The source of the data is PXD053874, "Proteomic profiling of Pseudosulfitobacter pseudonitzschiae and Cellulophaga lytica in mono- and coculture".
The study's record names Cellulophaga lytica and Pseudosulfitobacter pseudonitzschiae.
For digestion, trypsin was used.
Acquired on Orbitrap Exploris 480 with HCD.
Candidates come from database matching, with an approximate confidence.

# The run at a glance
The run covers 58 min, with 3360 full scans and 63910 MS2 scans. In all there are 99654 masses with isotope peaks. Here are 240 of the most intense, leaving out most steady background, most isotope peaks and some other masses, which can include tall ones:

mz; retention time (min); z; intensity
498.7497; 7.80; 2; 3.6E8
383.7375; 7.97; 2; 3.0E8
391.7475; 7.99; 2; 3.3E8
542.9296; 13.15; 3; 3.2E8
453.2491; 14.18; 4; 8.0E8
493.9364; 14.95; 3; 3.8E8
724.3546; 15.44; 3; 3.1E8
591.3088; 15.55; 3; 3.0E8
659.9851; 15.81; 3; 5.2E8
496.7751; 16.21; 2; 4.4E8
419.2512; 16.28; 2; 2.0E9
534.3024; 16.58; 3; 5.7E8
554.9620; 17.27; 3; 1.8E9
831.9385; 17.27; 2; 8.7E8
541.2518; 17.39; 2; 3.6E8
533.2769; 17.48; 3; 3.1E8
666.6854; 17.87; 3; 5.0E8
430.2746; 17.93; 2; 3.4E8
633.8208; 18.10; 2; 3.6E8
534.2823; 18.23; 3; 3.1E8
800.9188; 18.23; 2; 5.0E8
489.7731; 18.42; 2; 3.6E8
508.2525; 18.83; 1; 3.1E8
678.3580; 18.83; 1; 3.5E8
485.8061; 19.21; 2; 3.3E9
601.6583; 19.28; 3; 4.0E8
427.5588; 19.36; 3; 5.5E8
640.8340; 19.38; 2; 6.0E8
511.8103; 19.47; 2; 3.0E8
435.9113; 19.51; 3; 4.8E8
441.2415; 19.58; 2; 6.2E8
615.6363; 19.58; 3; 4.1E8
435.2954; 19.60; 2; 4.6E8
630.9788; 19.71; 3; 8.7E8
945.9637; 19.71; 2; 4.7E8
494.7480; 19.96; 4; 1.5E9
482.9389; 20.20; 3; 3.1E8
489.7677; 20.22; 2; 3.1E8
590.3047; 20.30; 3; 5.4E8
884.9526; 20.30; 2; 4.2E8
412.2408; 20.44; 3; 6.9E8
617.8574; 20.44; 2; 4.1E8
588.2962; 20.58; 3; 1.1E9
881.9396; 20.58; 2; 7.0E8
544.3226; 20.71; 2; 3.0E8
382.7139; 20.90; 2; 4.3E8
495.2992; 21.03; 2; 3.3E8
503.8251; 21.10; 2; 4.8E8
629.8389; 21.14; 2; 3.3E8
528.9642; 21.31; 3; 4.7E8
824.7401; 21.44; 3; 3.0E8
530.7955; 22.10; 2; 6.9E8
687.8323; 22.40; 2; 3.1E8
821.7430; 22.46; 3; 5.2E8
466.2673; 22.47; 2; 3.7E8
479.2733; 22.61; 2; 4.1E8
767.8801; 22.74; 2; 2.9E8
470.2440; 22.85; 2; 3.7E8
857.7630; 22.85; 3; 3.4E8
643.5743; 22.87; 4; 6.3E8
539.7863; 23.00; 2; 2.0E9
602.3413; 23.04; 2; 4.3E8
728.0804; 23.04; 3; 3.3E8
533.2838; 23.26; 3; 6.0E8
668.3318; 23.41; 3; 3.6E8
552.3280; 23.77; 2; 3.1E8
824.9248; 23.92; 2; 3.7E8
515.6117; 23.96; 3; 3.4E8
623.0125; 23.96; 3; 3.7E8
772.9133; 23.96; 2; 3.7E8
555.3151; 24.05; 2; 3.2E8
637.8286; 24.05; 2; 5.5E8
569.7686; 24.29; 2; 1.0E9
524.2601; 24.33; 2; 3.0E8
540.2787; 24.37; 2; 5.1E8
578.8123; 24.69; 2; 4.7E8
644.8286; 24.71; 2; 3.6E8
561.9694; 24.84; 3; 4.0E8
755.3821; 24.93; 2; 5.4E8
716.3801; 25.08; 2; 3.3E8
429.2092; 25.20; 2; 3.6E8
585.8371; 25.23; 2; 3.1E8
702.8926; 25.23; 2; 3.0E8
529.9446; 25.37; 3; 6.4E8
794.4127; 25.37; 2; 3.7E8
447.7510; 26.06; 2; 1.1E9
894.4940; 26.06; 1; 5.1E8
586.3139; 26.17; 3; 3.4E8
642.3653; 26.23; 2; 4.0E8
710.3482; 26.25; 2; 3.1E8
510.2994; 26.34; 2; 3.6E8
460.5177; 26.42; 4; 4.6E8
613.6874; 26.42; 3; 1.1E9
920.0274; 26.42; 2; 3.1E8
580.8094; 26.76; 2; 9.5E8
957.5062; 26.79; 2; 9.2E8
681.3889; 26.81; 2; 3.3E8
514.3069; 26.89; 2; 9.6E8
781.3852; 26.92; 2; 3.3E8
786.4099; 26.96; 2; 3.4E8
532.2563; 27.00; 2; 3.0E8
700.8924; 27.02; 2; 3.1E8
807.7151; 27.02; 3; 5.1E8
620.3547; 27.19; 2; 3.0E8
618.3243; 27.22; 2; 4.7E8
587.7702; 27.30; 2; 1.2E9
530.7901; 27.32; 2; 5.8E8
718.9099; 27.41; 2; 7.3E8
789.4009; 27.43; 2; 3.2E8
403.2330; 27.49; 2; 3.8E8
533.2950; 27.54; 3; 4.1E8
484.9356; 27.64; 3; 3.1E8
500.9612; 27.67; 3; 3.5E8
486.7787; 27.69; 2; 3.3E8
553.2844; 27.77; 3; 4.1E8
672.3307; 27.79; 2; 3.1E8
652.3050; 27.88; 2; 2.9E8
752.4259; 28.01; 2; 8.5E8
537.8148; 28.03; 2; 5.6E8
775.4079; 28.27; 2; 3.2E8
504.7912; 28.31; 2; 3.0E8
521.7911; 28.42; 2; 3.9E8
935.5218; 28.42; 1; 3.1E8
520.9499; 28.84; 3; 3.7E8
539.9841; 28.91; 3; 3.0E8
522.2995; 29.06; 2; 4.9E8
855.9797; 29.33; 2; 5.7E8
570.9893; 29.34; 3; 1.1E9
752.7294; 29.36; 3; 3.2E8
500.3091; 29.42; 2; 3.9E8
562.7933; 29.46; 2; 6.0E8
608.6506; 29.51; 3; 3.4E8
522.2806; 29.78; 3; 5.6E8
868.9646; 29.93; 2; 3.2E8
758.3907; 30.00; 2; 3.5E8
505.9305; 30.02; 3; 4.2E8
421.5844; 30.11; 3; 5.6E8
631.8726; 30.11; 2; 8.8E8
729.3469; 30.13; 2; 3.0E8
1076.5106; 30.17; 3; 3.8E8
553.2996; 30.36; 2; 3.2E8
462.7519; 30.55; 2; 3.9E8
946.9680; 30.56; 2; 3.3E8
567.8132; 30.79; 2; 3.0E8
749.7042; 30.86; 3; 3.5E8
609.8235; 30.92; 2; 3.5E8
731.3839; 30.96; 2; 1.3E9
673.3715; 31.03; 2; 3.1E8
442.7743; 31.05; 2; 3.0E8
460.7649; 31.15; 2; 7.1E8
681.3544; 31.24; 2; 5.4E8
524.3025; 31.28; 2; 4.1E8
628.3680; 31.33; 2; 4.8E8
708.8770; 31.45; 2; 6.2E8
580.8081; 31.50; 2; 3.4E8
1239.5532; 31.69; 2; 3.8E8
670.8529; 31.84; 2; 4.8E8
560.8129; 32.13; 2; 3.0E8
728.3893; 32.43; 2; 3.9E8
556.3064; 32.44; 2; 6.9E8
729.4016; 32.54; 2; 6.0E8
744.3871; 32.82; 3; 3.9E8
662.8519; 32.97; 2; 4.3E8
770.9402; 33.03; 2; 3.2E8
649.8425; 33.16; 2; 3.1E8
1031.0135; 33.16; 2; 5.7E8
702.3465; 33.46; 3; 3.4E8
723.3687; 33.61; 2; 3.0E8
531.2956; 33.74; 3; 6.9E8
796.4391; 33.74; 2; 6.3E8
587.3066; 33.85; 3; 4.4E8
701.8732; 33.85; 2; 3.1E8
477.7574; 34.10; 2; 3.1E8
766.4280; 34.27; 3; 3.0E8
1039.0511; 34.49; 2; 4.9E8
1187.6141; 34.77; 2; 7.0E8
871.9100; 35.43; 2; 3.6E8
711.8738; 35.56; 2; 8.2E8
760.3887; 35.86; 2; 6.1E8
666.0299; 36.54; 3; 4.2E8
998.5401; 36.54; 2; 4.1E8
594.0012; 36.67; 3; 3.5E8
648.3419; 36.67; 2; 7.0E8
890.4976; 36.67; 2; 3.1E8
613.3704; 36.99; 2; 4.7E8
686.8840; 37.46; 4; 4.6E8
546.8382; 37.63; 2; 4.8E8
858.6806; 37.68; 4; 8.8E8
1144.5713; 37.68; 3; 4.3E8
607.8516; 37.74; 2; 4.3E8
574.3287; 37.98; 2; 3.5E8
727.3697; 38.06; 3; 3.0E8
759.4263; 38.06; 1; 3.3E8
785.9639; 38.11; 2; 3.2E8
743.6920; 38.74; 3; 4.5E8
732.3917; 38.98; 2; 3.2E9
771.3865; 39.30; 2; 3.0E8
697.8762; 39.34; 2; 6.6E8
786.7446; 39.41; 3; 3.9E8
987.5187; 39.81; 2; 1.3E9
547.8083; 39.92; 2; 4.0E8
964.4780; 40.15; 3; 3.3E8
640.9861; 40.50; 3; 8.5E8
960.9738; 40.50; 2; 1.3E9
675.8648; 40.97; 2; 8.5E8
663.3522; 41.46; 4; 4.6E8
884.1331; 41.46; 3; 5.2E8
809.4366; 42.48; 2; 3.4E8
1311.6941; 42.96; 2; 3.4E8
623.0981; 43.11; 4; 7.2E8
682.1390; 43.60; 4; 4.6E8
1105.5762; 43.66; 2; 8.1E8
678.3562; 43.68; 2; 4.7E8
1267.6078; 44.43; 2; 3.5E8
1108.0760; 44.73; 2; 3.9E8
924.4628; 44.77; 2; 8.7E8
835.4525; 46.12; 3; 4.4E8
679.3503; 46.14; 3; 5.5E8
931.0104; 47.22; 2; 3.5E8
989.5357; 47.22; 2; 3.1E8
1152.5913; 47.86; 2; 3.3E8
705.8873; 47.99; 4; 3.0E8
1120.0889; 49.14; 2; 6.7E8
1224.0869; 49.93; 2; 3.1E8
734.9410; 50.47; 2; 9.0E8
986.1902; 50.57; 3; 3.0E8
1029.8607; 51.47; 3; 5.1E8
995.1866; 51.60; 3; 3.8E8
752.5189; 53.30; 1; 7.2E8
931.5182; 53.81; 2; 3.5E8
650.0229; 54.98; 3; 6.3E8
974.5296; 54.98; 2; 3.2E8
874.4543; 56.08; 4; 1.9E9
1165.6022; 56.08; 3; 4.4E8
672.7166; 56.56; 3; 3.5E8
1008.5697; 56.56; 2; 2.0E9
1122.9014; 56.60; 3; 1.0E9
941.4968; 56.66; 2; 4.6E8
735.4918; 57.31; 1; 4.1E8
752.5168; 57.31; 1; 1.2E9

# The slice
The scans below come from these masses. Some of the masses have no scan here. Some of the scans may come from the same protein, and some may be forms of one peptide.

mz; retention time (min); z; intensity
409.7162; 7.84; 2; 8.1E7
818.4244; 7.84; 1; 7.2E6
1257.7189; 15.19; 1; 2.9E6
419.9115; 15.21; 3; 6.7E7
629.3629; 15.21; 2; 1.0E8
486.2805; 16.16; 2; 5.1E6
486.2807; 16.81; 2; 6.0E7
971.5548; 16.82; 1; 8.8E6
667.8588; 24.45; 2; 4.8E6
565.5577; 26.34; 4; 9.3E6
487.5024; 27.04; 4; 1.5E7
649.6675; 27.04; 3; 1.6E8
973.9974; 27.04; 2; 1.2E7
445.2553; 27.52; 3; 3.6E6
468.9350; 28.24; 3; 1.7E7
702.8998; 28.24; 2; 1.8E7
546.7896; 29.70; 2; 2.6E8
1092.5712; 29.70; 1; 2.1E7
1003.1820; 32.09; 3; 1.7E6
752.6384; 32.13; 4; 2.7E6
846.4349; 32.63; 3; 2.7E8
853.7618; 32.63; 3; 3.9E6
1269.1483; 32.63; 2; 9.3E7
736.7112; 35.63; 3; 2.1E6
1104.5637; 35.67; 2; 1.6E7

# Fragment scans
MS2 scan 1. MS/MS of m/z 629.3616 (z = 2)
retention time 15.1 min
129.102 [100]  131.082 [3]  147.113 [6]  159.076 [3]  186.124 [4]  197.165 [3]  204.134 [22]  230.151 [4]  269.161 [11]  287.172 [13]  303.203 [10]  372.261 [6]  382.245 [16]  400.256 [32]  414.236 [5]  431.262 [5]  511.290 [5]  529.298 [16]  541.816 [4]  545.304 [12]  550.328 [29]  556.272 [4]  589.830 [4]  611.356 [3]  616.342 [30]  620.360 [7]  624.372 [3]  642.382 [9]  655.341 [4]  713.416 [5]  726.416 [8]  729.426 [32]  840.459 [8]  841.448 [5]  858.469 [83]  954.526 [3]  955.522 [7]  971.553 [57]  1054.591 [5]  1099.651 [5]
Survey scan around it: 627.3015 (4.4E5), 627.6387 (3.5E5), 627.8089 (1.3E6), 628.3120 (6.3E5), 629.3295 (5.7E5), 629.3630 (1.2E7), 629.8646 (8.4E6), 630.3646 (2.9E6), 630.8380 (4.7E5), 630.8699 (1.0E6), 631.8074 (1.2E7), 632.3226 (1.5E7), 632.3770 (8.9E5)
Marked peaks:
- 147.113: y1+
- 204.134: y2+
- 303.203: y3+
- 431.262: y4+
- 545.304: y5+
- 616.342: y6+
- 729.426: y7+
- 858.469: y8+
- 971.553: y9+
- 1099.651: y10+
- 550.328: y10++
- 159.076: b2+
- 287.172: b3+
- 400.256: b4+
- 529.298: b5+
- 642.382: b6+
- 713.416: b7+
- 414.236: b8++
- 955.522: b9+
- 1054.591: b10+
- 129.102: y1-H2O+
- 186.124: y2-H2O+
- 840.459: y8-H2O+
- 841.448: y8-NH3+
- 954.526: y9-NH3+
- 541.816: y10-NH3++
- 269.161: b3-H2O+
- 382.245: b4-H2O+
- 511.290: b5-H2O+
- 624.372: b6-H2O+
- 131.082: a2+
- 372.261: a4+
- 620.360: precursor-H2O++
- 230.151: TK internal
Peptide call: GTKIEIANQVGK (0.99)
Source protein: Large ribosomal subunit protein uL18 (rplR, F0RF08)

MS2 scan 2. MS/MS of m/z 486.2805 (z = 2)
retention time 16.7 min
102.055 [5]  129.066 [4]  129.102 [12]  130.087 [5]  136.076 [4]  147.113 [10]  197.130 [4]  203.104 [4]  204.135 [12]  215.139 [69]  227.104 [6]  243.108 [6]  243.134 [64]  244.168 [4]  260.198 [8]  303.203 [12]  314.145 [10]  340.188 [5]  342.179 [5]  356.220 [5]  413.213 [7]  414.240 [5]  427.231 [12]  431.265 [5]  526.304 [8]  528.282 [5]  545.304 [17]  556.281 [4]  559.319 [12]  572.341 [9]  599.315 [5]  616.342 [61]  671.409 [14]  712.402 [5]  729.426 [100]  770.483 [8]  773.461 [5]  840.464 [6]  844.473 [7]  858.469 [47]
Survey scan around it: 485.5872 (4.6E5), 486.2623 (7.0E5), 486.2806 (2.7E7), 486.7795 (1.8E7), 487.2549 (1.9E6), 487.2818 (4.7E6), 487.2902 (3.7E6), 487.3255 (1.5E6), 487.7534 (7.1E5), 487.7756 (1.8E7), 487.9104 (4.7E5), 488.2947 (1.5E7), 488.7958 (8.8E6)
Against scan 1, this peptide measures about 286.16 Da lighter. Shared peaks include that scan's y1+, y2+, y3+, y4+, y5+, y6+, y7+ and y8+. Shifted by that mass: scan 1's b5+ to 243.134 (b2+ here), b6+ to 356.220 (b3+ here).
Marked peaks:
- 147.113: y1+
- 204.135: y2+
- 303.203: y3+
- 431.265: y4+
- 545.304: y5+
- 616.342: y6+
- 729.426: y7+
- 858.469: y8+
- 243.134: b2+
- 356.220: b3+
- 129.102: y1-H2O+
- 130.087: y1-NH3+
- 414.240: y4-NH3+
- 528.282: y5-NH3+
- 599.315: y6-NH3+
- 712.402: y7-NH3+
- 840.464: y8-H2O+
- 215.139: a2+
- 243.108: NQ internal
- 314.145: ANQ internal
- 342.179: NQV internal
- 413.213: ANQV internal
- 427.231: IANQ internal
- 102.055: immonium E
Peptide call: IEIANQVGK (0.99)
Source protein: Large ribosomal subunit protein uL18 (rplR, F0RF08)

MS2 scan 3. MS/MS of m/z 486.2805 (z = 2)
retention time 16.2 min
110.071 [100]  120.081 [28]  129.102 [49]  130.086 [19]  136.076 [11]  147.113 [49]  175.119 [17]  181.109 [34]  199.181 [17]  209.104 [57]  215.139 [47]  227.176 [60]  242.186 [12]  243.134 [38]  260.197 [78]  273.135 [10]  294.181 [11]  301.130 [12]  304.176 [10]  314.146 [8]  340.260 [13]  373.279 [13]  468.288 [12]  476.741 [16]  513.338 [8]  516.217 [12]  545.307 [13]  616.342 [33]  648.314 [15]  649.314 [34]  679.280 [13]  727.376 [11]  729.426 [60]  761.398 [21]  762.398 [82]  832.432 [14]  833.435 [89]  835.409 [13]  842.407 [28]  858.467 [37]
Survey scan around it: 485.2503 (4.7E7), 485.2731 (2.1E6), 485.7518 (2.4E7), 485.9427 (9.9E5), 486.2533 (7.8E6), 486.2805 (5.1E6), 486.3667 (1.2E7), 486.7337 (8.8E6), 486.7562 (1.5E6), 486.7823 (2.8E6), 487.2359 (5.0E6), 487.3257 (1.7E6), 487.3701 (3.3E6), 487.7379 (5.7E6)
The same precursor as scan 2. The peaks in common include scan 2's b2+, y1+, y5+, y6+, y7+ and y8+.
Marked peaks:
- 147.113: y1+
- 545.307: y5+
- 616.342: y6+
- 729.426: y7+
- 858.467: y8+
- 243.134: b2+
- 129.102: y1-H2O+
- 130.086: y1-NH3+
- 215.139: a2+
- 314.146: ANQ internal
Peptide call: IEIANQVGK (0.99)
Source protein: Large ribosomal subunit protein uL18 (rplR, F0RF08)

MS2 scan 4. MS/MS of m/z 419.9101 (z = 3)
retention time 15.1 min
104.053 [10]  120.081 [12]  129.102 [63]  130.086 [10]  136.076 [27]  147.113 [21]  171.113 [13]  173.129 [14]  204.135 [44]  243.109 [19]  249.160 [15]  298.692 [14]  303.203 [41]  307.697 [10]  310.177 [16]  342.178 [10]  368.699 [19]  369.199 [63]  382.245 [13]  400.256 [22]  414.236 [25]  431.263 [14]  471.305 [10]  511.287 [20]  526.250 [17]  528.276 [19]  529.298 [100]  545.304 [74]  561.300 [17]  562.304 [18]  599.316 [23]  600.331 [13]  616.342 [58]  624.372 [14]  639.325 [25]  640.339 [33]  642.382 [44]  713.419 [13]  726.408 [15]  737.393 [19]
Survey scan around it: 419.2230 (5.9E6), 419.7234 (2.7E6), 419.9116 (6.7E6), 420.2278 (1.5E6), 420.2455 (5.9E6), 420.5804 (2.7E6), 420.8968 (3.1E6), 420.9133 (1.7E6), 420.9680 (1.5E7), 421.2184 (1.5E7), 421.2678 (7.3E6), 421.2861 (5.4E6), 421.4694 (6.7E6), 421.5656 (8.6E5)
Same neutral mass as scan 1, at another charge and at about the same time. Shared peaks include scan 1's b7+, b8++, y1+, y2+, y3+, y4+, y5+ and y6+.
Marked peaks:
- 147.113: y1+
- 204.135: y2+
- 303.203: y3+
- 431.263: y4+
- 545.304: y5+
- 616.342: y6+
- 400.256: b4+
- 529.298: b5+
- 642.382: b6+
- 713.419: b7+
- 414.236: b8++
- 129.102: y1-H2O+
- 130.086: y1-NH3+
- 528.276: y5-NH3+
- 599.316: y6-NH3+
- 382.245: b4-H2O+
- 511.287: b5-H2O+
- 624.372: b6-H2O+
- 243.109: NQ internal
- 342.178: NQV internal
Peptide call: GTKIEIANQVGK (0.99)
Source protein: Large ribosomal subunit protein uL18 (rplR, F0RF08)

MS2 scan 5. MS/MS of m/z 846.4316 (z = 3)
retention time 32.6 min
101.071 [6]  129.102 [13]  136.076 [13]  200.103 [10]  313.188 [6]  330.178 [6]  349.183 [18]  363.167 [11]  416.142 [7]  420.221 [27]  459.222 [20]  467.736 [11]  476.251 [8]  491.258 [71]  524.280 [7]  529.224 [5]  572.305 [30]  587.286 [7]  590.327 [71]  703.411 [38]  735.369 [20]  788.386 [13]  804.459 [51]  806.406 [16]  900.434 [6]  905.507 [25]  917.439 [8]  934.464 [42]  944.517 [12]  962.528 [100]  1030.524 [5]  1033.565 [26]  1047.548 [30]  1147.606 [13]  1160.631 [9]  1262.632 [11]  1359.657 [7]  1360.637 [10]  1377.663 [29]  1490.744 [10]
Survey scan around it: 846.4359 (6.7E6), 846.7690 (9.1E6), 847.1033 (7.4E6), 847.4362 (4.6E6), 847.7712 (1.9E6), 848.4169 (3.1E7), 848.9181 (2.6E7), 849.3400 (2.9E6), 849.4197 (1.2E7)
Marked peaks:
- 349.183: y3+
- 420.221: y4+
- 491.258: y5+
- 590.327: y6+
- 703.411: y7+
- 804.459: y8+
- 905.507: y9+
- 962.528: y10+
- 1033.565: y11+
- 1147.606: y12+
- 1262.632: y13+
- 1377.663: y14+
- 1490.744: y15+
- 330.178: b3+
- 459.222: b4+
- 572.305: b5+
- 735.369: b6+
- 806.406: b7+
- 934.464: b8+
- 467.736: b8++
- 1047.548: b9+
- 524.280: b9++
- 1160.631: b10+
- 788.386: b14++
- 944.517: y10-H2O+
- 1359.657: y14-H2O+
- 1360.637: y14-NH3+
- 917.439: b8-NH3+
- 1030.524: b9-NH3+
- 200.103: AQ internal
- 313.188: AQI internal
- 363.167: YAQ internal
- 416.142: DDNA internal
- 476.251: IYAQ internal
- 101.071: immonium Q
- 136.076: immonium Y
Peptide call: SNKEIYAQIIDDNAGTTLVAASSR (0.99)
Source protein: Large ribosomal subunit protein uL18 (rplR, F0RF08)

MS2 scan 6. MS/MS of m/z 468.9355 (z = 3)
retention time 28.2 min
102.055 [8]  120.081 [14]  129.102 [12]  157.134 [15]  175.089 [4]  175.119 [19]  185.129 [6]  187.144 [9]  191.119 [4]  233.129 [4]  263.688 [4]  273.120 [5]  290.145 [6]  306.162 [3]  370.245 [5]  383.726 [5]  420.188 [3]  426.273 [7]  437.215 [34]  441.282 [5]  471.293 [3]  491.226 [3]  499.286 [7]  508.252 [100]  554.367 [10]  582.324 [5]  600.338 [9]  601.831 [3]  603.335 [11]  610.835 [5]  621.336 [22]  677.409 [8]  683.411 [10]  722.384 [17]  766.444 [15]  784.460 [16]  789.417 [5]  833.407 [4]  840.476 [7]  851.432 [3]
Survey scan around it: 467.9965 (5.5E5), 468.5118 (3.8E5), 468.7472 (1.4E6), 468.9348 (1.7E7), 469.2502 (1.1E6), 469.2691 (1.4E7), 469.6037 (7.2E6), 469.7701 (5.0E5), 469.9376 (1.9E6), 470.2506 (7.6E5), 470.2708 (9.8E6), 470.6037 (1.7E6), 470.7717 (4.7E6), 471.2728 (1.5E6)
Marked peaks:
- 175.119: y1+
- 290.145: y2+
- 437.215: y3+
- 508.252: y4+
- 621.336: y5+
- 722.384: y6+
- 851.432: y7+
- 610.835: y11++
- 185.129: b2+
- 441.282: b5+
- 554.367: b6+
- 683.411: b7+
- 784.460: b8+
- 273.120: y2-NH3+
- 420.188: y3-NH3+
- 491.226: y4-NH3+
- 601.831: y11-H2O++
- 766.444: b8-H2O+
- 383.726: b8-H2O++
- 157.134: a2+
- 370.245: LKAG internal
- 102.055: immonium E
- 120.081: immonium F
Peptide call: ALKAGIETIAFDR (0.99)
Source protein: Large ribosomal subunit protein uL18 (rplR, F0RF08)

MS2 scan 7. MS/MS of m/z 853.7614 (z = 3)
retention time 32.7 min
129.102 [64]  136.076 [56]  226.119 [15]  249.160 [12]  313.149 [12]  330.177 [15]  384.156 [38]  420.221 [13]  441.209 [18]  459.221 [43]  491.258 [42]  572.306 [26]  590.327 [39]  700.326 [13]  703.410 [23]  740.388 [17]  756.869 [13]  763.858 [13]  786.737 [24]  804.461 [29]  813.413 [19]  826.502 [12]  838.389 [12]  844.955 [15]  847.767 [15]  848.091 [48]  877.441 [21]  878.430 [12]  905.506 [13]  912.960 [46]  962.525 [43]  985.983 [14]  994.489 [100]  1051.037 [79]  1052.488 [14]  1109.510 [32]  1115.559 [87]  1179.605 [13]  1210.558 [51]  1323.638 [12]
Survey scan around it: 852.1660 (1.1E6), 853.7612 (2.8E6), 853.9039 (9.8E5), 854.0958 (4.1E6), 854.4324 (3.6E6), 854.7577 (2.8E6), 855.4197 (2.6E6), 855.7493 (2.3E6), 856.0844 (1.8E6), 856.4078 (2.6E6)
Compared with scan 5, this peptide measures about 21.99 Da heavier. Recurring here: scan 5's b5+, y4+, y5+, y6+, y7+, y8+, y9+ and y10+.
Marked peaks:
- 420.221: y4+
- 491.258: y5+
- 590.327: y6+
- 703.410: y7+
- 804.461: y8+
- 905.506: y9+
- 962.525: y10+
- 700.326: y14++
- 756.869: y15++
- 813.413: y16++
- 877.441: y17++
- 912.960: y18++
- 994.489: y19++
- 1051.037: y20++
- 1115.559: y21++
- 1179.605: y22++
- 786.737: y22+++
- 330.177: b3+
- 459.221: b4+
- 572.306: b5+
- 763.858: b13++
- 985.983: y19-NH3++
- 313.149: b3-NH3+
- 441.209: b4-H2O+
- 847.767: precursor-H2O+++
- 848.091: precursor-NH3+++
- 136.076: immonium Y
Peptide call: SNKEIYAQIIDDNAGTTLVAASSR, carrying a sodium ion in place of a proton (+21.982 Da) at an undetermined site (0.90)
Source protein: Large ribosomal subunit protein uL18 (rplR, F0RF08)

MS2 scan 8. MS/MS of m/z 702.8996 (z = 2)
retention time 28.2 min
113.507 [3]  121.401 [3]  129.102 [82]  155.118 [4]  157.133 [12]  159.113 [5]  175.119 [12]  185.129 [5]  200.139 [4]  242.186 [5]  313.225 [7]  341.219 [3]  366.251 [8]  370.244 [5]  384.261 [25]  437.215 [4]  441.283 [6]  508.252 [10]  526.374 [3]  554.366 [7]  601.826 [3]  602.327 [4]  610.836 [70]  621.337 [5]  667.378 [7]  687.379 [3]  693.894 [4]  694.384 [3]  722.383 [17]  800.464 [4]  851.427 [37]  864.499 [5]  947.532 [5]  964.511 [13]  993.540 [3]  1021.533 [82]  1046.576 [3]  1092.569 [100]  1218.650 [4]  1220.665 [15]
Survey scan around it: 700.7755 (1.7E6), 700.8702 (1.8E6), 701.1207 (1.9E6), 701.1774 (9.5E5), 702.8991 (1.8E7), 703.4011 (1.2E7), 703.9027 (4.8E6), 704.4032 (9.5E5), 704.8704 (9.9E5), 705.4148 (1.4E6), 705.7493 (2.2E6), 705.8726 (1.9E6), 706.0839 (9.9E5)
Same neutral mass as scan 6, in a different charge state and at about the same time. The peaks in common include scan 6's b6+, y1+, y3+, y4+, y5+, y6+, y7+ and y11++.
Marked peaks:
- 175.119: y1+
- 437.215: y3+
- 508.252: y4+
- 621.337: y5+
- 722.383: y6+
- 851.427: y7+
- 964.511: y8+
- 1021.533: y9+
- 1092.569: y10+
- 1220.665: y11+
- 610.836: y11++
- 667.378: y12++
- 185.129: b2+
- 313.225: b3+
- 384.261: b4+
- 441.283: b5+
- 554.366: b6+
- 601.826: y11-H2O++
- 602.327: y11-NH3++
- 366.251: b4-H2O+
- 157.133: a2+
- 526.374: a6+
- 693.894: precursor-H2O++
- 694.384: precursor-NH3++
- 200.139: KA internal
- 242.186: LK internal
- 370.244: LKAG internal
Peptide call: ALKAGIETIAFDR (0.99)
Source protein: Large ribosomal subunit protein uL18 (rplR, F0RF08)

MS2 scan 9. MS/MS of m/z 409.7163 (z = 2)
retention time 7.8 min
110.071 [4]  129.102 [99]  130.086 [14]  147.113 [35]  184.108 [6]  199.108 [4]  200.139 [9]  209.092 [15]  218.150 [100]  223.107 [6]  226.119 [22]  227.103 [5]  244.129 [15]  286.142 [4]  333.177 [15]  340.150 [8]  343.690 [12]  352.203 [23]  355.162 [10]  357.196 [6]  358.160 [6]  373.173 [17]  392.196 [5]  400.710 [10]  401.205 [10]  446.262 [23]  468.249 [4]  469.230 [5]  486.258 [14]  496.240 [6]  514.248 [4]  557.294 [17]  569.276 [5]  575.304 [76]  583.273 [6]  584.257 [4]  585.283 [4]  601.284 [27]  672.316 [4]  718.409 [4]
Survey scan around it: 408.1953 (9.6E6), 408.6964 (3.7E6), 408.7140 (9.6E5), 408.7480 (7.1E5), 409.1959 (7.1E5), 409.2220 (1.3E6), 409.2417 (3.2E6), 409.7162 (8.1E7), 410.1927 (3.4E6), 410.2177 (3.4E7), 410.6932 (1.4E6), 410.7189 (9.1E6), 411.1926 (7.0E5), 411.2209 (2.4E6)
Marked peaks:
- 147.113: y1+
- 218.150: y2+
- 333.177: y3+
- 446.262: y4+
- 575.304: y5+
- 352.203: y6++
- 244.129: b2+
- 373.173: b3+
- 486.258: b4+
- 601.284: b5+
- 672.316: b6+
- 129.102: y1-H2O+
- 130.086: y1-NH3+
- 200.139: y2-H2O+
- 557.294: y5-H2O+
- 343.690: y6-NH3++
- 226.119: b2-H2O+
- 227.103: b2-NH3+
- 355.162: b3-H2O+
- 468.249: b4-H2O+
- 469.230: b4-NH3+
- 583.273: b5-H2O+
- 584.257: b5-NH3+
- 400.710: precursor-H2O++
- 401.205: precursor-NH3++
- 340.150: ELD-H2O internal
- 358.160: ELD internal
Peptide call: DKELDAK (0.99)
Source protein: Large ribosomal subunit protein uL18 (rplR, F0RF08)

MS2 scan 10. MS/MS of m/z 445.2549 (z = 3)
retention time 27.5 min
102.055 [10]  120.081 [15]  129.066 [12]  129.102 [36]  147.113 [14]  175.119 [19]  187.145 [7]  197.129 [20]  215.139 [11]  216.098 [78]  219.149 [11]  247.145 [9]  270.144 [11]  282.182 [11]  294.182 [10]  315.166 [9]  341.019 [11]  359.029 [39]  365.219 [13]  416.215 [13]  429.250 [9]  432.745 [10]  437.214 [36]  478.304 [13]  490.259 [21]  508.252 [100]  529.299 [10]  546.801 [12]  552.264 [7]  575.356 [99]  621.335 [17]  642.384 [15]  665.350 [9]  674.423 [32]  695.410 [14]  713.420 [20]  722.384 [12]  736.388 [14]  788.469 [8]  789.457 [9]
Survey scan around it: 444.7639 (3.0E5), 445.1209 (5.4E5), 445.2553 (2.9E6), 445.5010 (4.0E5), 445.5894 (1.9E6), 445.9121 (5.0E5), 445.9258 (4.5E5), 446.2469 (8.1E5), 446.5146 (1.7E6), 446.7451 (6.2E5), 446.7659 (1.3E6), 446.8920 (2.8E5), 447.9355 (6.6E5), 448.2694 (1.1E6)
Compared with scan 8, the neutral mass is about 71.04 Da lighter. Recurring here: scan 8's y1+, y3+, y4+, y5+ and y6+.
Marked peaks:
- 175.119: y1+
- 437.214: y3+
- 508.252: y4+
- 621.335: y5+
- 722.384: y6+
- 713.420: b7+
- 695.410: b7-H2O+
- 102.055: immonium E
- 120.081: immonium F
Peptide call: LKAGIETIAFDR (0.90)
Source protein: Large ribosomal subunit protein uL18 (rplR, F0RF08)

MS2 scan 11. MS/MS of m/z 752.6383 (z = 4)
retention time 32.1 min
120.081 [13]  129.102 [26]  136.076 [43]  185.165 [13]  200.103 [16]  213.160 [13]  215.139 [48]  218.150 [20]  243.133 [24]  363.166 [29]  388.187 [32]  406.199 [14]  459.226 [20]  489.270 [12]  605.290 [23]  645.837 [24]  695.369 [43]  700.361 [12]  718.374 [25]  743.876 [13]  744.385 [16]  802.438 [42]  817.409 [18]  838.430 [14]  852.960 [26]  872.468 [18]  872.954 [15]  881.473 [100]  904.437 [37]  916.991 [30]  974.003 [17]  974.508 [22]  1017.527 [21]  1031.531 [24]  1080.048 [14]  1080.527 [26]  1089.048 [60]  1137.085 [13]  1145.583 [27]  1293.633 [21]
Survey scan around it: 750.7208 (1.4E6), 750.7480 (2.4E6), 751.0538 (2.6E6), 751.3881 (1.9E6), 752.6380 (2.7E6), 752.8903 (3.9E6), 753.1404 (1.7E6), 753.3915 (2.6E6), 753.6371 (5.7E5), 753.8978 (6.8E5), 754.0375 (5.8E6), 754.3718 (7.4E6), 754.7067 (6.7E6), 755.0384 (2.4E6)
Marked peaks:
- 218.150: y2+
- 645.837: y12++
- 695.369: y13++
- 802.438: y15++
- 852.960: y16++
- 881.473: y17++
- 916.991: y18++
- 974.003: y19++
- 1031.531: y20++
- 1089.048: y21++
- 1145.583: y22++
- 243.133: b2+
- 406.199: b3+
- 605.290: b5+
- 718.374: b6+
- 129.102: y1-H2O+
- 872.468: y17-H2O++
- 872.954: y17-NH3++
- 1080.048: y21-H2O++
- 1080.527: y21-NH3++
- 1137.085: y22-NH3++
- 388.187: b3-H2O+
- 459.226: b4-H2O+
- 700.361: b6-H2O+
- 215.139: a2+
- 200.103: AQ internal
- 363.166: YAQ internal
- 136.076: immonium Y
- 974.508: y19++ iso1
Peptide call: EIYAQIIDDNAGTTLVAASSRDKELDAK (0.99)
Source protein: Large ribosomal subunit protein uL18 (rplR, F0RF08)
Likely co-fragmented peptide: LVFEISSDGSINPK/2 at m/z 753.40, with b2+ 213.160, b4+ 489.270, y8+ 817.409, y9+ 904.437, y10+ 1017.527, y12+ 1293.633

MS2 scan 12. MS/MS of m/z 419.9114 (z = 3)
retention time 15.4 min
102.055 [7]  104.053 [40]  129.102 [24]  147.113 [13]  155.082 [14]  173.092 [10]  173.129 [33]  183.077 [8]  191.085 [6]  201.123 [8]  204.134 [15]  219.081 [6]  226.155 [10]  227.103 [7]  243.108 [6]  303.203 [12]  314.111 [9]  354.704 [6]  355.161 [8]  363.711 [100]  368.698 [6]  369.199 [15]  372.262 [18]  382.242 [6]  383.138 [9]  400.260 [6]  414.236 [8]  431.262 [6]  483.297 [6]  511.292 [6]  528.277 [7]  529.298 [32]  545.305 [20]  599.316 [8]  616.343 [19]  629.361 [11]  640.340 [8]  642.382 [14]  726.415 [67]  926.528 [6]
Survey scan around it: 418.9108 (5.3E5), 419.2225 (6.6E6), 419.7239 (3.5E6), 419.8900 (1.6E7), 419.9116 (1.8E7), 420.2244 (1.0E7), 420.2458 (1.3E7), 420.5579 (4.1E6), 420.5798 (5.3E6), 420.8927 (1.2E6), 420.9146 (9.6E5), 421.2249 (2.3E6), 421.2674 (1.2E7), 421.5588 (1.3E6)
The same neutral mass as scan 1, at another charge and at about the same time. The peaks in common include scan 1's b6+, b8++, y1+, y2+, y3+, y4+, y5+ and y6+.
Marked peaks:
- 147.113: y1+
- 204.134: y2+
- 303.203: y3+
- 431.262: y4+
- 545.305: y5+
- 616.343: y6+
- 400.260: b4+
- 529.298: b5+
- 642.382: b6+
- 414.236: b8++
- 129.102: y1-H2O+
- 528.277: y5-NH3+
- 599.316: y6-NH3+
- 382.242: b4-H2O+
- 511.292: b5-H2O+
- 102.055: immonium E
Peptide call: GTKIEIANQVGK (0.99)
Source protein: Large ribosomal subunit protein uL18 (rplR, F0RF08)
Likely co-fragmented peptide: EAMSLPEQPKK/3 at m/z 419.89, with y3+ 372.262, y5+ 629.361, y6+ 726.415, y8+ 926.528

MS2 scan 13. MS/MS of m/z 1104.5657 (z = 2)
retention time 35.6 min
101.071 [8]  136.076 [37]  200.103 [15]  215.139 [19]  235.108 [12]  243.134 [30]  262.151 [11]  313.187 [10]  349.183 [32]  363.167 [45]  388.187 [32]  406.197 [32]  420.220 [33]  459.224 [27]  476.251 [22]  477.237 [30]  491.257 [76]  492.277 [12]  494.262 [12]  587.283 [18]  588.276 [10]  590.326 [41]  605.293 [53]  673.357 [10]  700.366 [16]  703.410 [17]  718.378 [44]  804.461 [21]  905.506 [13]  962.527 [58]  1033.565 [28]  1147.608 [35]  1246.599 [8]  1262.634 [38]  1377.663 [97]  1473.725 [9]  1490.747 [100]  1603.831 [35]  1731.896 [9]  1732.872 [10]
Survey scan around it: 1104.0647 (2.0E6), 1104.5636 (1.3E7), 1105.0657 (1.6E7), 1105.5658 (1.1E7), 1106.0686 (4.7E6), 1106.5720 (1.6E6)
Compared with scan 5, the neutral mass is about 329.16 Da lighter. Shared peaks include scan 5's y8+, y9+, y10+, y11+, y12+, y13+, y14+ and y15+. Moved by the same mass: that scan's b8+ to 605.293 (b5+ here), b9+ to 718.378 (b6+ here).
Marked peaks:
- 262.151: y2+
- 349.183: y3+
- 420.220: y4+
- 491.257: y5+
- 590.326: y6+
- 703.410: y7+
- 804.461: y8+
- 905.506: y9+
- 962.527: y10+
- 1033.565: y11+
- 1147.608: y12+
- 1262.634: y13+
- 1377.663: y14+
- 1490.747: y15+
- 1603.831: y16+
- 1731.896: y17+
- 243.134: b2+
- 406.197: b3+
- 477.237: b4+
- 605.293: b5+
- 718.378: b6+
- 1246.599: b11+
- 1473.725: y15-NH3+
- 388.187: b3-H2O+
- 459.224: b4-H2O+
- 587.283: b5-H2O+
- 700.366: b6-H2O+
- 215.139: a2+
- 200.103: AQ internal
- 235.108: YA internal
- 313.187: AQI internal
- 363.167: YAQ internal
- 476.251: IYAQ internal
- 101.071: immonium Q
- 136.076: immonium Y
Peptide call: EIYAQIIDDNAGTTLVAASSR (0.99)
Source protein: Large ribosomal subunit protein uL18 (rplR, F0RF08)

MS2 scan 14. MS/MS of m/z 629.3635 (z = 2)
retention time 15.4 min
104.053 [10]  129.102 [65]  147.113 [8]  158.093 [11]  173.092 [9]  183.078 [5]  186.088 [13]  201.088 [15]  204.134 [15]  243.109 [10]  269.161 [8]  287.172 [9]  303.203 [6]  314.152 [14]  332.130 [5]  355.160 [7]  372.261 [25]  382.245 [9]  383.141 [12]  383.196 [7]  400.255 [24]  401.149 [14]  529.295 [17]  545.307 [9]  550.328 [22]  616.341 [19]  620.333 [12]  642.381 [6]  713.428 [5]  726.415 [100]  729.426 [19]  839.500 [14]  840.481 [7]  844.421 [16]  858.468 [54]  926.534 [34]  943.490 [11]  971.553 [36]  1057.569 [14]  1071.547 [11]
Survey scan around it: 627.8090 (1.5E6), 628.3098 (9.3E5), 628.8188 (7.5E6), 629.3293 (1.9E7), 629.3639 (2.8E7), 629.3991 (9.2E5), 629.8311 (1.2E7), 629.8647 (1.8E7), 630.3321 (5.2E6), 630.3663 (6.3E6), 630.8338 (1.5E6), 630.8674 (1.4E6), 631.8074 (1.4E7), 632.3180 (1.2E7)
The same neutral mass as scan 12, at another charge and at about the same time. Shared peaks include that scan's b4+, b5+, b6+, y1+, y2+, y3+, y5+ and y6+.
Marked peaks:
- 147.113: y1+
- 204.134: y2+
- 303.203: y3+
- 545.307: y5+
- 616.341: y6+
- 729.426: y7+
- 858.468: y8+
- 971.553: y9+
- 550.328: y10++
- 287.172: b3+
- 400.255: b4+
- 529.295: b5+
- 642.381: b6+
- 129.102: y1-H2O+
- 269.161: b3-H2O+
- 382.245: b4-H2O+
Peptide call: GTKIEIANQVGK (0.99)
Source protein: Large ribosomal subunit protein uL18 (rplR, F0RF08)
Likely co-fragmented peptide: EAMSLPEQPKK/2 at m/z 629.33, with b2+ 201.088, b3+ 332.130, y3+ 372.261, y6+ 726.415, y7+ 839.500, y8+ 926.534, y9+ 1057.569

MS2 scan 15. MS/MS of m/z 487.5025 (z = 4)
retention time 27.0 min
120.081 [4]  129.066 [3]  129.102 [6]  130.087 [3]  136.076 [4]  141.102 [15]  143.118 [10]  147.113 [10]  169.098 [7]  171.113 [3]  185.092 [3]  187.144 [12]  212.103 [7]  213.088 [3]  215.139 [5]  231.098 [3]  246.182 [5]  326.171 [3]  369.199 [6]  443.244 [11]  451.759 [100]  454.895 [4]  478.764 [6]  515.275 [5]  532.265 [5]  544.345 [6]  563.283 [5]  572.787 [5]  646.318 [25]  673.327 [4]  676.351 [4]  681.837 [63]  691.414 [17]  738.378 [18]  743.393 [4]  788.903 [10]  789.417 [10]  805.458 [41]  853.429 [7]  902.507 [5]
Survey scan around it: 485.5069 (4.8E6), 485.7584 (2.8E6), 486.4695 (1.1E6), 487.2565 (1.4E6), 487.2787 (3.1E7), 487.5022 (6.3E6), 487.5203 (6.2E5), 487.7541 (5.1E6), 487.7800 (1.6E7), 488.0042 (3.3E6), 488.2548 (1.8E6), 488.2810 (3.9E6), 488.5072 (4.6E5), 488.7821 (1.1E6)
Marked peaks:
- 369.199: y3+
- 532.265: y4+
- 515.275: y9++
- 572.787: y10++
- 646.318: y11++
- 681.837: y12++
- 454.895: y12+++
- 738.378: y13++
- 788.903: y14++
- 853.429: y15++
- 129.066: b2+
- 673.327: y12-NH3++
- 120.081: immonium F
- 136.076: immonium Y
Peptide call: AGIETIAFDRGGNLYHGR (0.99)
Source protein: Large ribosomal subunit protein uL18 (rplR, F0RF08)

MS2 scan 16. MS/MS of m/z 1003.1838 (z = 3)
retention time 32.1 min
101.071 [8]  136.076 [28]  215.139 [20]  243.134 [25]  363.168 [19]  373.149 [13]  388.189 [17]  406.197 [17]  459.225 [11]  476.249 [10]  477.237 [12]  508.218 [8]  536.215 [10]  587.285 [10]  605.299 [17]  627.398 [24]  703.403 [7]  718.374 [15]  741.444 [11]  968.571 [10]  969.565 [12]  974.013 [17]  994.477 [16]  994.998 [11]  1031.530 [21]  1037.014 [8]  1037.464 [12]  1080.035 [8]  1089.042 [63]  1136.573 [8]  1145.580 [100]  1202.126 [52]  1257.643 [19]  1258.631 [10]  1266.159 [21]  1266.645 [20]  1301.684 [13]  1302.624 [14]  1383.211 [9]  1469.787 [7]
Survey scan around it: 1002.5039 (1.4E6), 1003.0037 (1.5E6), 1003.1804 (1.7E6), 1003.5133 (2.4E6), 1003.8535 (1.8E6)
The same neutral mass as scan 11, in a different charge state and at about the same time. Recurring here: that scan's b2+, b3+, b5+, b6+, y19++, y20++, y21++ and y22++.
Marked peaks:
- 703.403: y6+
- 974.013: y19++
- 1031.530: y20++
- 1089.042: y21++
- 1145.580: y22++
- 1202.126: y23++
- 1266.159: y24++
- 1301.684: y25++
- 1383.211: y26++
- 243.134: b2+
- 406.197: b3+
- 477.237: b4+
- 605.299: b5+
- 718.374: b6+
- 1080.035: y21-H2O++
- 1136.573: y22-H2O++
- 1257.643: y24-NH3++
- 388.189: b3-H2O+
- 459.225: b4-H2O+
- 587.285: b5-H2O+
- 215.139: a2+
- 363.168: YAQ internal
- 476.249: IYAQ internal
- 101.071: immonium Q
- 136.076: immonium Y
Peptide call: EIYAQIIDDNAGTTLVAASSRDKELDAK (0.90)
Source protein: Large ribosomal subunit protein uL18 (rplR, F0RF08)

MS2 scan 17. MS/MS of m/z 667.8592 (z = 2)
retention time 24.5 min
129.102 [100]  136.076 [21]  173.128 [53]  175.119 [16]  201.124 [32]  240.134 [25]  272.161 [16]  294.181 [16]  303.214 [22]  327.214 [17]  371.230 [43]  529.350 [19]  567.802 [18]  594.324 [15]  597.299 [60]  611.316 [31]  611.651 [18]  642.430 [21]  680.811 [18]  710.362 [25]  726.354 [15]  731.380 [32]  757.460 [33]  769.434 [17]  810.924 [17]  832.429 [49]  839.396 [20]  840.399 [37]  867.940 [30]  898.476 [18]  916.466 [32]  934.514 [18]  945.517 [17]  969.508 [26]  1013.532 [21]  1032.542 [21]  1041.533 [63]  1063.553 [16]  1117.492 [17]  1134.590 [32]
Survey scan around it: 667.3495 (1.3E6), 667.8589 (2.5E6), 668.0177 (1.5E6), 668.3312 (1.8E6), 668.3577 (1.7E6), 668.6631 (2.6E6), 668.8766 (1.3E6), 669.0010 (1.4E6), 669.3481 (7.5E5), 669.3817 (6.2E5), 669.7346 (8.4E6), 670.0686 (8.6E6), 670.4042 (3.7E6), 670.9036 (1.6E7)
Marked peaks:
- 294.181: y2+
- 934.514: y9+
- 1063.553: y10+
- 1134.590: y11+
- 567.802: y11++
- 201.124: b2+
- 272.161: b3+
- 1041.533: b11+
- 173.128: a2+
- 1013.532: a11+
Peptide call: SLAEGAREGGLKF (0.90)
Source protein: Large ribosomal subunit protein uL18 (rplR, F0RF08)
Likely co-fragmented peptide: HIQFEANMSLTGANADKR/3 at m/z 668.33, with y1+ 175.119, y2+ 303.214, b6+ 726.354, y7+ 731.380, y8+ 832.429, b7+ 840.399, y9+ 945.517, y10+ 1032.542

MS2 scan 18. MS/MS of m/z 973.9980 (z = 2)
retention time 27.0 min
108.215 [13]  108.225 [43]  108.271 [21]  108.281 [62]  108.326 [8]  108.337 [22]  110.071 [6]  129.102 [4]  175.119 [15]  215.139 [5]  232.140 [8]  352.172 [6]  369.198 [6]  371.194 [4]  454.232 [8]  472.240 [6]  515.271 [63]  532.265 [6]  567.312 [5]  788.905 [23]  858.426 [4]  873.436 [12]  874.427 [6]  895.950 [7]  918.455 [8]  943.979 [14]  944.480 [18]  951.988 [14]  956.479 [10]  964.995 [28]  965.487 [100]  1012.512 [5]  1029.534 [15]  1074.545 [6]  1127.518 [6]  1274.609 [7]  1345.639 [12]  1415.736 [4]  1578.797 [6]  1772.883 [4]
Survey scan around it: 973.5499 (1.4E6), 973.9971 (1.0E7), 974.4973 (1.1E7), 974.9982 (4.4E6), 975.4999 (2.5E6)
Same neutral mass as scan 15, in a different charge state and at about the same time. Shared peaks include scan 15's y3+, y4+, y9++ and y14++.
Marked peaks:
- 175.119: y1+
- 232.140: y2+
- 369.198: y3+
- 532.265: y4+
- 873.436: y8+
- 1029.534: y9+
- 515.271: y9++
- 788.905: y14++
- 371.194: b4+
- 472.240: b5+
- 918.455: b9+
- 1074.545: b10+
- 1415.736: b14+
- 1578.797: b15+
- 858.426: b16++
- 1772.883: b17+
- 352.172: y3-NH3+
- 1012.512: y9-NH3+
- 1127.518: y10-NH3+
- 1274.609: y11-NH3+
- 1345.639: y12-NH3+
- 454.232: b5-H2O+
- 567.312: b6-H2O+
- 964.995: precursor-H2O++
- 965.487: precursor-NH3++
- 215.139: TI internal
- 110.071: immonium H
Peptide call: AGIETIAFDRGGNLYHGR (0.90)
Source protein: Large ribosomal subunit protein uL18 (rplR, F0RF08)

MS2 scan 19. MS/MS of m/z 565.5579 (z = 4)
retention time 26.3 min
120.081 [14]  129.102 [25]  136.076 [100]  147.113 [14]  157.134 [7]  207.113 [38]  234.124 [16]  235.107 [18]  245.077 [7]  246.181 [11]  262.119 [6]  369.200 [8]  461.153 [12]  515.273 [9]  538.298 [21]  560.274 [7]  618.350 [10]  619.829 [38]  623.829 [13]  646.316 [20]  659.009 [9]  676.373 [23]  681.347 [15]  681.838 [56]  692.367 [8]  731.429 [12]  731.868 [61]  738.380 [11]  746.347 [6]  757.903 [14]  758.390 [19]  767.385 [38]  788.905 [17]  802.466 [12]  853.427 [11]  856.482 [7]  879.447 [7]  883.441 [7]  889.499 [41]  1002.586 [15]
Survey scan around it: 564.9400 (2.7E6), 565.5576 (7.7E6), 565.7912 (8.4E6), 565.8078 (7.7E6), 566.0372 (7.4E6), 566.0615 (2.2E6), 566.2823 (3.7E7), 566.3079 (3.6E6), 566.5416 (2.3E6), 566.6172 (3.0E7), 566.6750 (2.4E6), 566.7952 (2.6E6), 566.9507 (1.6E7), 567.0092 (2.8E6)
Relative to scan 18, the neutral mass is about 312.22 Da heavier. Shared peaks include scan 18's y3+, y9++ and y14++.
Marked peaks:
- 369.200: y3+
- 515.273: y9++
- 646.316: y11++
- 681.838: y12++
- 738.380: y13++
- 788.905: y14++
- 853.427: y15++
- 692.367: y19+++
- 157.134: a2+
- 120.081: immonium F
- 136.076: immonium Y
Peptide call: ALKAGIETIAFDRGGNLYHGR (0.90)
Source protein: Large ribosomal subunit protein uL18 (rplR, F0RF08)
Likely co-fragmented peptide: YATDDEISAIDKEVK/3 at m/z 566.28, with y1+ 147.113, b2+ 235.107, y2+ 246.181, y5+ 618.350, y6+ 731.429, y7+ 802.466, y8+ 889.499, y9+ 1002.586

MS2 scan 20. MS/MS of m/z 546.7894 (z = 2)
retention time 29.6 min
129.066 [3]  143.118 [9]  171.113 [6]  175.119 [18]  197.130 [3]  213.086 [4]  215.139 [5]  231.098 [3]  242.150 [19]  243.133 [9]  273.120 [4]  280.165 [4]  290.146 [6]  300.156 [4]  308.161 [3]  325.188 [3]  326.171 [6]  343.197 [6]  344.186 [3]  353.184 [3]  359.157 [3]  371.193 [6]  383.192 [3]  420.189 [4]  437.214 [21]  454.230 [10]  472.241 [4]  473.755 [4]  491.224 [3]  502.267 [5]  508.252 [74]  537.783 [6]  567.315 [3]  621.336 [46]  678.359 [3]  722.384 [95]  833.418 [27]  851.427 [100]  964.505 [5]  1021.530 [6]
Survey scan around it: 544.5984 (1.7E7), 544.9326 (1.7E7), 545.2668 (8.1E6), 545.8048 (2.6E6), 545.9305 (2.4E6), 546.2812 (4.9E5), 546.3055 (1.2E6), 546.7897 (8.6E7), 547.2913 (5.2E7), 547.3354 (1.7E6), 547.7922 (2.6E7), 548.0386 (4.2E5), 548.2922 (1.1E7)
Relative to scan 10, the neutral mass is about 241.18 Da lighter. Shared peaks include scan 10's y1+, y3+, y4+, y5+ and y6+. Shifted by that mass: scan 10's b7+ to 472.241 (b5+ here).
Marked peaks:
- 175.119: y1+
- 290.146: y2+
- 437.214: y3+
- 508.252: y4+
- 621.336: y5+
- 722.384: y6+
- 851.427: y7+
- 964.505: y8+
- 1021.530: y9+
- 129.066: b2+
- 242.150: b3+
- 371.193: b4+
- 472.241: b5+
- 273.120: y2-NH3+
- 420.189: y3-NH3+
- 491.224: y4-NH3+
- 833.418: y7-H2O+
- 473.755: y8-H2O++
- 502.267: y9-H2O++
- 353.184: b4-H2O+
- 454.230: b5-H2O+
- 567.315: b6-H2O+
- 343.197: a4+
- 537.783: precursor-H2O++
- 143.118: GI-CO internal
- 171.113: GI internal
- 197.130: TI-H2O internal
- 213.086: ET-H2O internal
- 215.139: TI internal
- 231.098: ET internal
- 243.133: IE internal
- 300.156: GIE internal
Peptide call: AGIETIAFDR (0.99)
Source protein: Large ribosomal subunit protein uL18 (rplR, F0RF08)

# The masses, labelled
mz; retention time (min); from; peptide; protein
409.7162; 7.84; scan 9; DKELDAK; rplR
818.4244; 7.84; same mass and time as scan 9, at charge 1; DKELDAK; rplR
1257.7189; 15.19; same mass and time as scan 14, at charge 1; GTKIEIANQVGK; rplR
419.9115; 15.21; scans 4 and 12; GTKIEIANQVGK; rplR
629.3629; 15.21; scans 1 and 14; GTKIEIANQVGK; rplR
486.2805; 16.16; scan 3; IEIANQVGK; rplR
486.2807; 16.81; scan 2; IEIANQVGK; rplR
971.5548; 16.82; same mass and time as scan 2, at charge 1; IEIANQVGK; rplR
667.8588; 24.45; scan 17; SLAEGAREGGLKF; rplR
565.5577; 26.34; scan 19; ALKAGIETIAFDRGGNLYHGR; rplR
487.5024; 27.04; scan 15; AGIETIAFDRGGNLYHGR; rplR
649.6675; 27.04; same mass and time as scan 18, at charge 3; AGIETIAFDRGGNLYHGR; rplR
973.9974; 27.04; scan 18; AGIETIAFDRGGNLYHGR; rplR
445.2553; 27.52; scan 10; LKAGIETIAFDR; rplR
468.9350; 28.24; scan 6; ALKAGIETIAFDR; rplR
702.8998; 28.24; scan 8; ALKAGIETIAFDR; rplR
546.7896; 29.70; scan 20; AGIETIAFDR; rplR
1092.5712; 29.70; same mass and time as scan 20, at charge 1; AGIETIAFDR; rplR
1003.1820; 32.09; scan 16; EIYAQIIDDNAGTTLVAASSRDKELDAK; rplR
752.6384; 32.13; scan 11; EIYAQIIDDNAGTTLVAASSRDKELDAK; rplR
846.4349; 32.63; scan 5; SNKEIYAQIIDDNAGTTLVAASSR; rplR
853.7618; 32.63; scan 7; SNKEIYAQIIDDNAGTTLVAASSR + a sodium ion in place of a proton (+21.982 Da) (site open); rplR
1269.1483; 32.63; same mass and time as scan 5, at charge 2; SNKEIYAQIIDDNAGTTLVAASSR; rplR
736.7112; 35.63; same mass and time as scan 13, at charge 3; EIYAQIIDDNAGTTLVAASSR; rplR
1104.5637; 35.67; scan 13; EIYAQIIDDNAGTTLVAASSR; rplR

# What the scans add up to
- Scans 1, 2, 3, 4, 5, 6, 7, 8, 9, 10, 11, 12, 13, 14, 15, 16, 17, 18, 19 and 20: 12 peptides of Large ribosomal subunit protein uL18 (rplR, F0RF08). These scans cover residues 34-76, 82-102 and 105-117 of its 117 residues.